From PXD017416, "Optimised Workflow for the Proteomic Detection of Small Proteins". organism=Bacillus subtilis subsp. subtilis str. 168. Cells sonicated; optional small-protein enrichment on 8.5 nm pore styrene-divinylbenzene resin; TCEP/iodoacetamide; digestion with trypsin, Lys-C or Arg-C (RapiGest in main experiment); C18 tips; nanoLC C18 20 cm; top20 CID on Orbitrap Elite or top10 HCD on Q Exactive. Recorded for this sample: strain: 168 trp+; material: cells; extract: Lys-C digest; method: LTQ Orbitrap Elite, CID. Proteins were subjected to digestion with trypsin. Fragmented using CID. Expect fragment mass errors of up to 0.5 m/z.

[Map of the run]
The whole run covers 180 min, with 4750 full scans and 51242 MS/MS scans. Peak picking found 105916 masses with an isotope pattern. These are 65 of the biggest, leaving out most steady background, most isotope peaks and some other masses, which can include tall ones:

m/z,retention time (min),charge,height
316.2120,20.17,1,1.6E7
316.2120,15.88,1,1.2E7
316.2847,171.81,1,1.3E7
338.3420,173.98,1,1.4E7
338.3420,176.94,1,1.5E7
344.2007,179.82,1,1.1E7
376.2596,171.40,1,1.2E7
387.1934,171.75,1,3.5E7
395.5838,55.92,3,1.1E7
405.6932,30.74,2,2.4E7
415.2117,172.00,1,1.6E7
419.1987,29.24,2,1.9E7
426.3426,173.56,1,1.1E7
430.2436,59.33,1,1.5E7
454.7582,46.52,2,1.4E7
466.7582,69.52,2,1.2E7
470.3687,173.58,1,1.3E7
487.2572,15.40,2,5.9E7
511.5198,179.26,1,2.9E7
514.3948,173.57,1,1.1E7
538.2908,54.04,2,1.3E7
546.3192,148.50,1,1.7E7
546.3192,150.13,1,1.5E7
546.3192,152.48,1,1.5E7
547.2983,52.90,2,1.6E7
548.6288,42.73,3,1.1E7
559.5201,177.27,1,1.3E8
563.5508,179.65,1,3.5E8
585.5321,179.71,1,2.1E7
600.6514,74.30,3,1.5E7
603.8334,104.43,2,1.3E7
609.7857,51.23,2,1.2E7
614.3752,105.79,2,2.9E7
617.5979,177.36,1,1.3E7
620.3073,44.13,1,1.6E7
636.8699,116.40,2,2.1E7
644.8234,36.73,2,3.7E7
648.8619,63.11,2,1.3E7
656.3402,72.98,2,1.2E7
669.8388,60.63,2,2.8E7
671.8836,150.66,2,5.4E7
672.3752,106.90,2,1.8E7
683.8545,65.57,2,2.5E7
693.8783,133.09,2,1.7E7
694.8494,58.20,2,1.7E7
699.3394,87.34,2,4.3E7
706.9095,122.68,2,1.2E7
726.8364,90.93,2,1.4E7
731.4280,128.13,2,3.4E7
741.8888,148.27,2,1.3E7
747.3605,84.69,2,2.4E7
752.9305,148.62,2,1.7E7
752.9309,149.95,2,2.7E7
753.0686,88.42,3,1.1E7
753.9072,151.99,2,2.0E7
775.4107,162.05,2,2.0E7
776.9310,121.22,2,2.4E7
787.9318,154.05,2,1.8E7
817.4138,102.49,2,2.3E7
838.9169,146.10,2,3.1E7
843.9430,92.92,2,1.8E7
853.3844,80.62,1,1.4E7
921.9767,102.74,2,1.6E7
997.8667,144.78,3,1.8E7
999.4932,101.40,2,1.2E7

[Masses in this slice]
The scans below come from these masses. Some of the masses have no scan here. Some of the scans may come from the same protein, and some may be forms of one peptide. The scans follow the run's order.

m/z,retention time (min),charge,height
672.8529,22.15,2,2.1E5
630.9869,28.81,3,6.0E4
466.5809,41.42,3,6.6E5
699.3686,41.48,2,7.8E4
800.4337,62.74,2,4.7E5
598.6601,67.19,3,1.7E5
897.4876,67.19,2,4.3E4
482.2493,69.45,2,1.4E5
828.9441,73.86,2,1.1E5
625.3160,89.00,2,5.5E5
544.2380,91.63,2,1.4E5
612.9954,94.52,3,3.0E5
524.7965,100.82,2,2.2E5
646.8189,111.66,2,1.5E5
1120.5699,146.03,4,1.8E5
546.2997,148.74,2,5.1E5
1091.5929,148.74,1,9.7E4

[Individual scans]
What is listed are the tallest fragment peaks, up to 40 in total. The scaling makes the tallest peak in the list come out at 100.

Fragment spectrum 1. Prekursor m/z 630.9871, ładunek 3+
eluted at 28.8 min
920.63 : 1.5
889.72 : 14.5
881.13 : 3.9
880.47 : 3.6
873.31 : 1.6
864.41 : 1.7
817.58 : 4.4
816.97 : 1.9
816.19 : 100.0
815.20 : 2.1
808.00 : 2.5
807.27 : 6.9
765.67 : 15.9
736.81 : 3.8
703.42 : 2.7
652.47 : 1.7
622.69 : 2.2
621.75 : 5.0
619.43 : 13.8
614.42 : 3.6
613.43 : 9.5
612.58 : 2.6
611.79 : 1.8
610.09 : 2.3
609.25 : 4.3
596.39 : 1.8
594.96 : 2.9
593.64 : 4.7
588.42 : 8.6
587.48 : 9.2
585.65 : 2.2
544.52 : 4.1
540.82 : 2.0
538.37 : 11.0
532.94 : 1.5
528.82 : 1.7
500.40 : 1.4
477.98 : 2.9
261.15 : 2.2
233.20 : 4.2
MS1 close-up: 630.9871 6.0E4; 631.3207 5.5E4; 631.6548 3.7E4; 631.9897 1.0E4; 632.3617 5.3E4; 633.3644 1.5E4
Assignments: 703.42 is y7 | 817.58 is y8 | 477.98 is y9 2+ | 765.67 is y14 2+ | 816.19 is y15 2+ | 544.52 is y15 3+ | 889.72 is y16 2+ | 261.15 is b2 | 594.96 is b10 2+ | 587.48 is y16-H2O 3+ | 233.20 is a2
Possible identities:
#1 IFTGYRAQHNDSVGPTK [0.99]

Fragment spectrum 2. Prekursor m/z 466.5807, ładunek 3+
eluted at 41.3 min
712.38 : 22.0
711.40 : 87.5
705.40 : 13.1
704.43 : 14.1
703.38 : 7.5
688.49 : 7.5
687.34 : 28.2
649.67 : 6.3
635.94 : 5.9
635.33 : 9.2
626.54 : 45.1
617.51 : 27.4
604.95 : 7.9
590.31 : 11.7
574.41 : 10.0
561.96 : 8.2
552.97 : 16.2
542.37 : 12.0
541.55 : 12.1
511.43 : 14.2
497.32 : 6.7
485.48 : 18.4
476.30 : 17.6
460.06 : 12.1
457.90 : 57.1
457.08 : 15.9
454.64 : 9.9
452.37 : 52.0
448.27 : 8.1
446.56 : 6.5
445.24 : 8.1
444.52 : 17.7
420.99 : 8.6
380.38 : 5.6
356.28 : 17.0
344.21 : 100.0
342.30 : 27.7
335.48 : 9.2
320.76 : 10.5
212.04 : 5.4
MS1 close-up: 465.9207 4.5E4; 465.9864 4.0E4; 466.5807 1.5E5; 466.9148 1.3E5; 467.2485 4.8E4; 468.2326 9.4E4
Assignments: 476.30 is y4 | 590.31 is y5 | 687.34 is y6 | 344.21 is y6 2+ | 649.67 is y11 2+ | 574.41 is b5 | 711.40 is b6 | 356.28 is b6 2+ | 511.43 is b9 2+ | 561.96 is b10 2+ | 626.54 is b11 2+ | 552.97 is b10-H2O 2+ | 617.51 is b11-H2O 2+ | 688.49 is y6 13C | 712.38 is b6 13C
Possible identities:
#1 [Carbamyl]-GGIRFHPNVTEK [0.80]

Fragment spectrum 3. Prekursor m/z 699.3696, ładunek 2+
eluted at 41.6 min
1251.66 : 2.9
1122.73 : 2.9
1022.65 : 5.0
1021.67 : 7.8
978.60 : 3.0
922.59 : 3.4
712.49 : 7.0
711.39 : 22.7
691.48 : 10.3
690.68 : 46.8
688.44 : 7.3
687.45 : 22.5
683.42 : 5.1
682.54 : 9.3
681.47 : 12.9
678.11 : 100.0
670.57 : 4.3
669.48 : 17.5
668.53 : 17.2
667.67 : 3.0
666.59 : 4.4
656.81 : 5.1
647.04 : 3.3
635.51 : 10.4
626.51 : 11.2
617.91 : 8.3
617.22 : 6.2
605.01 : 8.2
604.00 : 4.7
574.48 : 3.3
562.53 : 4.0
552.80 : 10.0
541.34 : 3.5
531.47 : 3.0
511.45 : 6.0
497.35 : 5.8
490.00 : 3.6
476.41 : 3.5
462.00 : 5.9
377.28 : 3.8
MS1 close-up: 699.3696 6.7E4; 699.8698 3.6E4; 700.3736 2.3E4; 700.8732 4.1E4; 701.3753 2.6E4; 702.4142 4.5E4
Assignments: 377.28 is y3 | 476.41 is y4 | 687.45 is y6 | 574.48 is b5 | 711.39 is b6 | 922.59 is b8 | 1021.67 is b9 | 1122.73 is b10 | 1251.66 is b11 | 626.51 is b11 2+ | 669.48 is y6-H2O | 690.68 is p-H2O 2+ | 670.57 is y6-H2O 13C | 688.44 is y6 13C | 712.49 is b6 13C | 1022.65 is b9 13C
Possible identities:
#1 [Carbamyl]-GGIRFHPNVTEK [0.55]

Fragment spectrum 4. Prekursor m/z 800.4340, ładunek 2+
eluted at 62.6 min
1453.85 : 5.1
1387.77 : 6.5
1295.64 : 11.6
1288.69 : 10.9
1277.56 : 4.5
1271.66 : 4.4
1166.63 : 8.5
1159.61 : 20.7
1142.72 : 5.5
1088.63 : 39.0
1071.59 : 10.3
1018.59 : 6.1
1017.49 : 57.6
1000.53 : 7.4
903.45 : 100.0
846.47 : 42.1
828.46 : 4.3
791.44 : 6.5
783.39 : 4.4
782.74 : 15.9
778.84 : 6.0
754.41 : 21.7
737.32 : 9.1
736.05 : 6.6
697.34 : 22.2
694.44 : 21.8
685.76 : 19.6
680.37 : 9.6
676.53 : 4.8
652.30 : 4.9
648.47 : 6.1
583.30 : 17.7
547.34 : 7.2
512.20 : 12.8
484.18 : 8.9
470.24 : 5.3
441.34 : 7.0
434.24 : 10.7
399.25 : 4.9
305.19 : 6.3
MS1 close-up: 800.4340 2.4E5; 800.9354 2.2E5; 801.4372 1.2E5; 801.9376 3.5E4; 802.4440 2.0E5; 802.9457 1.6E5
Assignments: 305.19 is y3 | 434.24 is y4 | 547.34 is y5 | 648.47 is y6 | 846.47 is y8 | 903.45 is y9 | 1017.49 is y10 | 1088.63 is y11 | 1159.61 is y12 | 1288.69 is y13 | 1387.77 is y14 | 694.44 is y14 2+ | 441.34 is b4 | 512.20 is b5 | 583.30 is b6 | 697.34 is b7 | 754.41 is b8 | 1166.63 is b12 | 1295.64 is b13 | 1453.85 is b15 | 828.46 is y8-H2O | 1000.53 is y10-NH3 | 1071.59 is y11-NH3 | 1271.66 is y13-NH3 | 680.37 is b7-NH3 | 737.32 is b8-NH3 | 1277.56 is b13-H2O | 484.18 is a5 | 791.44 is p-H2O 2+ | 1018.59 is y10 13C
Possible identities:
#1 IVVEAANGPTTLEGTK [0.99]

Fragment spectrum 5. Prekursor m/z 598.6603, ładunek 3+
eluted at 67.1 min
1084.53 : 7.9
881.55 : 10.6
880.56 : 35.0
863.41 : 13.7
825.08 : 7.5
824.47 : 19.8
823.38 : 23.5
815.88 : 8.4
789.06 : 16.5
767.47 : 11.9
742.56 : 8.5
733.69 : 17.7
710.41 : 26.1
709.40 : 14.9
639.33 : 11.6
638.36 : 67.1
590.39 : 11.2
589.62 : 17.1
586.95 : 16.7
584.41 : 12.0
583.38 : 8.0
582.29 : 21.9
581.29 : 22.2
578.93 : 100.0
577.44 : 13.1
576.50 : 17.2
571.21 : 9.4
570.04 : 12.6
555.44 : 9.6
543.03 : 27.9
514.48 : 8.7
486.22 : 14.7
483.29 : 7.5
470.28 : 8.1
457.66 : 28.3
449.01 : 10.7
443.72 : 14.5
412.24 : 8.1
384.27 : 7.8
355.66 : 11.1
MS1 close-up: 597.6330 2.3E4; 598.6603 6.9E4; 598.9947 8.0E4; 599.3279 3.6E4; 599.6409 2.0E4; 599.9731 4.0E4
Assignments: 581.29 is y5 | 638.36 is y6 | 709.40 is y7 | 823.38 is y8 | 412.24 is y8 2+ | 880.56 is y9 | 514.48 is y10 2+ | 1084.53 is y11 | 543.03 is y11 2+ | 384.27 is b4 | 483.29 is b5 | 710.41 is b7 | 767.47 is b8 | 457.66 is b9 2+ | 486.22 is b10 2+ | 578.93 is b12 2+ | 789.06 is b16 2+ | 863.41 is y9-NH3 | 570.04 is b12-H2O 2+ | 355.66 is b7 2+ or y7 2+ | 639.33 is y6 13C | 881.55 is y9 13C
Possible identities:
#1 GARVVVQGFGNAGSYLAK [0.99]

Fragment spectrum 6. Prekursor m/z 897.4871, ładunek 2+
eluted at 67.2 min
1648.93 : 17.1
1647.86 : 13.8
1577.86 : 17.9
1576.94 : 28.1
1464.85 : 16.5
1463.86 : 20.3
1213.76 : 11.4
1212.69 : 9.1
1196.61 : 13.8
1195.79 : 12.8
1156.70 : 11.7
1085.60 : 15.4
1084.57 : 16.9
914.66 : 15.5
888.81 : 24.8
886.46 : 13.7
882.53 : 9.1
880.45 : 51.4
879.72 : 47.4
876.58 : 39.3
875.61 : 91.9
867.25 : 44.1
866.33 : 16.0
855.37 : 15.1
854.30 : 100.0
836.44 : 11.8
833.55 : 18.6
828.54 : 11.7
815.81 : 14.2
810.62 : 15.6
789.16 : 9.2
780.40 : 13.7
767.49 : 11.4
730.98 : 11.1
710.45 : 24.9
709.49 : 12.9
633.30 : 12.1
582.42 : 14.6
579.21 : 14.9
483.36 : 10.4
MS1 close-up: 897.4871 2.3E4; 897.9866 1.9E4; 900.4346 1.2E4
The same neutral mass as scan 5, in a different charge state and at about the same time. Recurring here: that scan's b5, b7, b8, b16 2+, y7, y9 and y11.
Assignments: 709.49 is y7 | 880.45 is y9 | 1084.57 is y11 | 1212.69 is y12 | 833.55 is y16 2+ | 483.36 is b5 | 582.42 is b6 | 710.45 is b7 | 767.49 is b8 | 914.66 is b9 | 1156.70 is b12 | 1213.76 is b13 | 1463.86 is b15 | 1576.94 is b16 | 789.16 is b16 2+ | 1647.86 is b17 | 1648.93 is y16-NH3 | 1196.61 is b13-NH3 | 888.81 is p-H2O 2+ | 1464.85 is b15 13C | 1577.86 is b16 13C
Possible identities:
#1 GARVVVQGFGNAGSYLAK [0.99]

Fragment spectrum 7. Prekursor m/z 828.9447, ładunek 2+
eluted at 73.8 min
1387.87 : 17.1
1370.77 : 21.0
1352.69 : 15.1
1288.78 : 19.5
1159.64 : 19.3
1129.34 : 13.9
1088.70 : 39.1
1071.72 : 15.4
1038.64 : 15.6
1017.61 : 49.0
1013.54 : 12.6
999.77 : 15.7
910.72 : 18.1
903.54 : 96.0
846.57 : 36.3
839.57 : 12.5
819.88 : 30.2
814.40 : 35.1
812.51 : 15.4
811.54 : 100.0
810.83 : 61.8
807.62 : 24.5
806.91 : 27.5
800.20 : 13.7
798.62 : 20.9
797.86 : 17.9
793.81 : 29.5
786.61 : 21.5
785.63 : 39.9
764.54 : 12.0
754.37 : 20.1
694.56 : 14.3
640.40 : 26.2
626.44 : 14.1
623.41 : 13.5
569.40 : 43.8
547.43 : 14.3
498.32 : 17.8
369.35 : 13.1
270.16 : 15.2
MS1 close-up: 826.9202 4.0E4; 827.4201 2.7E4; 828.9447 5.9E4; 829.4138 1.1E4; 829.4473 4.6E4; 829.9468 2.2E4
Compared with scan 4, this peptide measures about 57.02 Da heavier. Recurring here: scan 4's y8, y9, y10, y11, y12, y13, y14 and y14 2+. Shifted by that mass: that scan's b4 to 498.32, b5 to 569.40, b6 to 640.40, b7 to 754.37, b8 to 811.54.
Assignments: 547.43 is y5 | 846.57 is y8 | 903.54 is y9 | 1017.61 is y10 | 1088.70 is y11 | 1159.64 is y12 | 1288.78 is y13 | 1387.87 is y14 | 694.56 is y14 2+ | 270.16 is b2 | 369.35 is b3 | 498.32 is b4 | 569.40 is b5 | 640.40 is b6 | 754.37 is b7 | 811.54 is b8 | 1352.69 is b13 | 1370.77 is y14-NH3 | 623.41 is b6-NH3 | 819.88 is p-H2O 2+ | 812.51 is b8 13C
Possible identities:
#1 [Carbamidomethyl]-IVVEAANGPTTLEGTK [0.70]

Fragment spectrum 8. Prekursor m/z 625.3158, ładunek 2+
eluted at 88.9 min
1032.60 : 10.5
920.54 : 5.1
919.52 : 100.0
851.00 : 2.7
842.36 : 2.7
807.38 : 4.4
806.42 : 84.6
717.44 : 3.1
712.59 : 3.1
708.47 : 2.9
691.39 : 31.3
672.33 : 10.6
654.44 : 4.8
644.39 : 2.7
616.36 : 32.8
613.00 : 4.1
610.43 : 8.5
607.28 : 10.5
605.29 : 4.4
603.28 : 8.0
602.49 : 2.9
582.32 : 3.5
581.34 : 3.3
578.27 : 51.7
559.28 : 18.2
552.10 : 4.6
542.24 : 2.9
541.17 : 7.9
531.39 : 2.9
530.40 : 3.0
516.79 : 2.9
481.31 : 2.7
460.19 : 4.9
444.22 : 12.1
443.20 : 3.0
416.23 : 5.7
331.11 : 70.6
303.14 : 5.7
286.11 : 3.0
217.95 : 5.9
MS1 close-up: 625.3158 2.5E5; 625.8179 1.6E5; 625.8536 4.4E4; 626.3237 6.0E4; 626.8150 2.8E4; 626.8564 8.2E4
Assignments: 481.31 is y5 | 578.27 is y6 | 691.39 is y7 | 806.42 is y8 | 919.52 is y9 | 460.19 is y9 2+ | 1032.60 is y10 | 516.79 is y10 2+ | 217.95 is b2 | 331.11 is b3 | 444.22 is b4 | 559.28 is b5 | 672.33 is b6 | 541.17 is b5-H2O | 654.44 is b6-H2O | 303.14 is a3 | 416.23 is a4 | 644.39 is a6 | 616.36 is p-H2O 2+ | 807.38 is y8 13C | 920.54 is y9 13C
Possible identities:
#1 C[Carbamidomethyl]GIIDLPYGGGK [0.99]

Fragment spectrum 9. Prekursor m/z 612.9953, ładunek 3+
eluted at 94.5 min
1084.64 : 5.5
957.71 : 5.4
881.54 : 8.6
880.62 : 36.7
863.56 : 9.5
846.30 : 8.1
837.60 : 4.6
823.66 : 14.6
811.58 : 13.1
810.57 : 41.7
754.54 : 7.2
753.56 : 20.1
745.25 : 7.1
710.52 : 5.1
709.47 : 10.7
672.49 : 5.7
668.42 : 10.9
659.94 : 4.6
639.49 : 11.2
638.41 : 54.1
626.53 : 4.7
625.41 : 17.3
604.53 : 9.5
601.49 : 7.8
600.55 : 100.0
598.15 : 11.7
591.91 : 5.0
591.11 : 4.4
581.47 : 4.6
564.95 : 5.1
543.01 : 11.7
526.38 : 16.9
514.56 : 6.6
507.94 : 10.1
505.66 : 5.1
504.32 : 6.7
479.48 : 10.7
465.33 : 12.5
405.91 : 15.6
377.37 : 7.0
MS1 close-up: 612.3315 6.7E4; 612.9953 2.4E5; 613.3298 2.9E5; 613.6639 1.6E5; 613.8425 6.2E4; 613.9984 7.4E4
Relative to scan 6, the neutral mass is about 43.00 Da heavier. Recurring here: that scan's y7, y9 and y11. Shifted by that mass: that scan's b5 to 526.38, b6 to 625.41, b7 to 753.56, b9 to 957.71.
Assignments: 581.47 is y5 | 638.41 is y6 | 709.47 is y7 | 823.66 is y8 | 880.62 is y9 | 514.56 is y10 2+ | 1084.64 is y11 | 543.01 is y11 2+ | 526.38 is b5 | 625.41 is b6 | 753.56 is b7 | 377.37 is b7 2+ | 405.91 is b8 2+ | 957.71 is b9 | 479.48 is b9 2+ | 507.94 is b10 2+ | 564.95 is b11 2+ | 600.55 is b12 2+ | 672.49 is b14 2+ | 846.30 is b17 2+ | 863.56 is y9-NH3 | 810.57 is b8 or b16 2+ | 626.53 is b6 13C | 639.49 is y6 13C | 710.52 is y7 13C | 754.54 is b7 13C | 881.54 is y9 13C
Possible identities:
#1 [Carbamyl]-GARVVVQGFGNAGSYLAK [0.70]

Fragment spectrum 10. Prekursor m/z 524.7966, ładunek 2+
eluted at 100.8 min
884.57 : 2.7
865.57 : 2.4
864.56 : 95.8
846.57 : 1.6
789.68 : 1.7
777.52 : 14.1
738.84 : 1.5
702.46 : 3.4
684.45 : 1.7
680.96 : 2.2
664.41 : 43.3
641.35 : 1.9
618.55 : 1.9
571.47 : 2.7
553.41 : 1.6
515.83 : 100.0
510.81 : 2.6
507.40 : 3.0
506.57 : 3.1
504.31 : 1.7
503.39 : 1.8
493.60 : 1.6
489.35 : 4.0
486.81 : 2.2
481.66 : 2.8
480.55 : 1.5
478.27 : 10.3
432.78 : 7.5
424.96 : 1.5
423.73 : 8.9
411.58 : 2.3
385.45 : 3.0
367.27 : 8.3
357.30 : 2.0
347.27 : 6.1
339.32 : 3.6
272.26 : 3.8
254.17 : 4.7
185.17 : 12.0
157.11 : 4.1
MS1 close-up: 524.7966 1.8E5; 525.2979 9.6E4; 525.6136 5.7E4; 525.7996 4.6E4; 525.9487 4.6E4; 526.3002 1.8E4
Assignments: 347.27 is y3 | 478.27 is y4 | 664.41 is y5 | 777.52 is y6 | 864.56 is y7 | 432.78 is y7 2+ | 489.35 is y8 2+ | 185.17 is b2 | 272.26 is b3 | 385.45 is b4 | 571.47 is b5 | 702.46 is b6 | 846.57 is y7-H2O | 423.73 is y7-H2O 2+ | 254.17 is b3-H2O | 367.27 is b4-H2O | 553.41 is b5-H2O | 684.45 is b6-H2O | 884.57 is b8-H2O | 157.11 is a2 | 357.30 is a4 | 515.83 is p-H2O 2+ | 865.57 is y7 13C
Possible identities:
#1 ALSIWMSLK [0.99]

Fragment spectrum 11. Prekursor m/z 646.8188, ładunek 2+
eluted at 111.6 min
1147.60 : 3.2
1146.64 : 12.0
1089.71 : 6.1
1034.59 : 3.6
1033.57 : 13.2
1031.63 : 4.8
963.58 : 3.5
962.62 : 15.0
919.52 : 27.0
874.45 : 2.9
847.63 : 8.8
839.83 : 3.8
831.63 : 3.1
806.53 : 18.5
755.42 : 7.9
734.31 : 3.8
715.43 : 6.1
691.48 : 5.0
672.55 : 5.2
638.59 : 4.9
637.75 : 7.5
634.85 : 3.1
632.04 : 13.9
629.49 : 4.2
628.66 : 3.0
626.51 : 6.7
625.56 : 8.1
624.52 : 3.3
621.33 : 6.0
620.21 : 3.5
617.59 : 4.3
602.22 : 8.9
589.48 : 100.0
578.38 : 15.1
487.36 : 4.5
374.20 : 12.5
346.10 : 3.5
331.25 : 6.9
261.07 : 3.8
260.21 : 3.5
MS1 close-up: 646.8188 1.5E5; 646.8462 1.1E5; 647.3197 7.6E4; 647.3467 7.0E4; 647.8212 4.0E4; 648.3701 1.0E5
Compared with scan 8, the neutral mass is about 43.01 Da heavier. Recurring here: that scan's y6, y7, y8 and y9. Moved by the same mass: scan 8's b2 to 261.07, b3 to 374.20, b4 to 487.36, b5 to 602.22, b6 to 715.43.
Assignments: 578.38 is y6 | 691.48 is y7 | 806.53 is y8 | 919.52 is y9 | 261.07 is b2 | 374.20 is b3 | 487.36 is b4 | 602.22 is b5 | 715.43 is b6 | 1146.64 is b11 | 1147.60 is b11 13C
Possible identities:
#1 [Carbamyl]-C[Carbamidomethyl]GIIDLPYGGGK [0.90]

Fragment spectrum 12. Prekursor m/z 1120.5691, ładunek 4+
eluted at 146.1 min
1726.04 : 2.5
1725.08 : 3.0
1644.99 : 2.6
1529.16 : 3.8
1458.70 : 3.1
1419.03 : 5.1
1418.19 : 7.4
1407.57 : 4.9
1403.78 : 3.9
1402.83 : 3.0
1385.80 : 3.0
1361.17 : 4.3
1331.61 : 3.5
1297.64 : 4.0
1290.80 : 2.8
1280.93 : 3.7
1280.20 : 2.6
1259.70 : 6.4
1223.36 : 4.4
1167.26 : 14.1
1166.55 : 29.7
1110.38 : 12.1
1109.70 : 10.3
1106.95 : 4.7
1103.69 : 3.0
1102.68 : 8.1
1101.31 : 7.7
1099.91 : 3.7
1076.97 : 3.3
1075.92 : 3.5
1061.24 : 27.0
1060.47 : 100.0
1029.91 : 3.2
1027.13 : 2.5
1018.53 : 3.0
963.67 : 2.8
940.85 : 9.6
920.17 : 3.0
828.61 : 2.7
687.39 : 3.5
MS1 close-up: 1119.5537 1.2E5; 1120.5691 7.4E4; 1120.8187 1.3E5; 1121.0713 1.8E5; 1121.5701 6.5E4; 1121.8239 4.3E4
Assignments: 940.85 is y16 2+ | 1060.47 is y19 2+ | 1109.70 is y20 2+ | 1166.55 is y21 2+ | 1280.20 is y23 2+ | 1402.83 is b12 | 1644.99 is b14 | 687.39 is b6-NH3 | 1385.80 is b12-NH3
Possible identities:
#1 LFNDTITNQELLELDC[Carbamidomethyl]DILVPAAIENQITEENAHNIRAK at M+1 [0.15]
#2 LFNDTITNQELLELDC[Carbamidomethyl]DILVPAAIENQITEENAHN[Deamidated]IRAK [0.15]
#3 LFNDTITNQELLELDC[Carbamidomethyl]DILVPAAIENQITEEN[Deamidated]AHNIRAK [0.15]
#4 LFNDTITNQELLELDC[Carbamidomethyl]DILVPAAIEN[Deamidated]QITEENAHNIRAK [0.15]
Deamidation and a 13C precursor both add about 1 Da.

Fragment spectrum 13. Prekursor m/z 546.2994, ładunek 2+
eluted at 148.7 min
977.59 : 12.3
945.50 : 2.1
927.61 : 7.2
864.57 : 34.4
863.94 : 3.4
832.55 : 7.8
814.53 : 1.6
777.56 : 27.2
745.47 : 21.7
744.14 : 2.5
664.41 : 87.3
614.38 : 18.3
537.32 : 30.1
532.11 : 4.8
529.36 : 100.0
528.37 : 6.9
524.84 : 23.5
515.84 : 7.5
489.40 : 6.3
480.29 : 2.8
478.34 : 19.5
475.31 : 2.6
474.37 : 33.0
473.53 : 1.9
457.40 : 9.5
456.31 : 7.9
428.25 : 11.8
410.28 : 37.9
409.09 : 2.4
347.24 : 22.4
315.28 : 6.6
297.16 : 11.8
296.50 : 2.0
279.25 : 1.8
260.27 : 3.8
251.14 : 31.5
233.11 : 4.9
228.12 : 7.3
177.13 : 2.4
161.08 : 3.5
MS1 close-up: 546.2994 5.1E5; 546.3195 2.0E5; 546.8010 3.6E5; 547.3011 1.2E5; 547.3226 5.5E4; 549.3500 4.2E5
Against scan 10, the neutral mass is about 43.01 Da heavier. The peaks in common include scan 10's y3, y4, y5, y6, y7 and y8 2+. Shifted by that mass: scan 10's b2 to 228.12, b3 to 315.28, b4 to 428.25, b5 to 614.38, b6 to 745.47.
Assignments: 260.27 is y2 | 347.24 is y3 | 478.34 is y4 | 664.41 is y5 | 777.56 is y6 | 864.57 is y7 | 977.59 is y8 | 489.40 is y8 2+ | 228.12 is b2 | 315.28 is b3 | 428.25 is b4 | 614.38 is b5 | 745.47 is b6 | 832.55 is b7 | 945.50 is b8 | 480.29 is y8-H2O 2+ | 297.16 is b3-H2O | 410.28 is b4-H2O | 814.53 is b7-H2O | 927.61 is b8-H2O | 537.32 is p-H2O 2+
Possible identities:
#1 [Carbamyl]-ALSIWMSLK [0.90]

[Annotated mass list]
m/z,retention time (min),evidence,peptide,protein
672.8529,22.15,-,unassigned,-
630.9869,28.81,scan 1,IFTGYRAQHNDSVGPTK,gudB
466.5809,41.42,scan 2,[Carbamyl]-GGIRFHPNVTEK (uncertain),"gudB, if the peptide is right"
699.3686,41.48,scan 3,[Carbamyl]-GGIRFHPNVTEK (uncertain),"gudB, if the peptide is right"
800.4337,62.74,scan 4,IVVEAANGPTTLEGTK,gudB
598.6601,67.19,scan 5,GARVVVQGFGNAGSYLAK,gudB
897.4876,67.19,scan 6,GARVVVQGFGNAGSYLAK,gudB
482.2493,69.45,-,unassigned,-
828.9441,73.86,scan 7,[Carbamidomethyl]-IVVEAANGPTTLEGTK (uncertain),"gudB, if the peptide is right"
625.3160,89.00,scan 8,C[Carbamidomethyl]GIIDLPYGGGK,gudB
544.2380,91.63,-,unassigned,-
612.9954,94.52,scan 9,[Carbamyl]-GARVVVQGFGNAGSYLAK (uncertain),"gudB, if the peptide is right"
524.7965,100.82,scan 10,ALSIWMSLK,gudB
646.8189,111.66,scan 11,[Carbamyl]-C[Carbamidomethyl]GIIDLPYGGGK,gudB
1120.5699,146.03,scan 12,LFNDTITNQELLELDC[Carbamidomethyl]DILVPAAIENQITEENAHNIRAK at M+1 (only a guess),"gudB, if the peptide is right"
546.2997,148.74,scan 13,[Carbamyl]-ALSIWMSLK,gudB
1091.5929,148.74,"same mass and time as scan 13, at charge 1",[Carbamyl]-ALSIWMSLK,gudB

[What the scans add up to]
- Scans 1, 4, 5, 6, 8, 10, 11 and 13: 5 peptides of Cryptic catabolic NAD-specific glutamate dehydrogenase GudB (gudB, P50735). These scans cover residues 64-80, 99-119, 224-241 and 323-338 of its 427 residues. Scans 2, 3, 7, 9 and 12 may belong here too.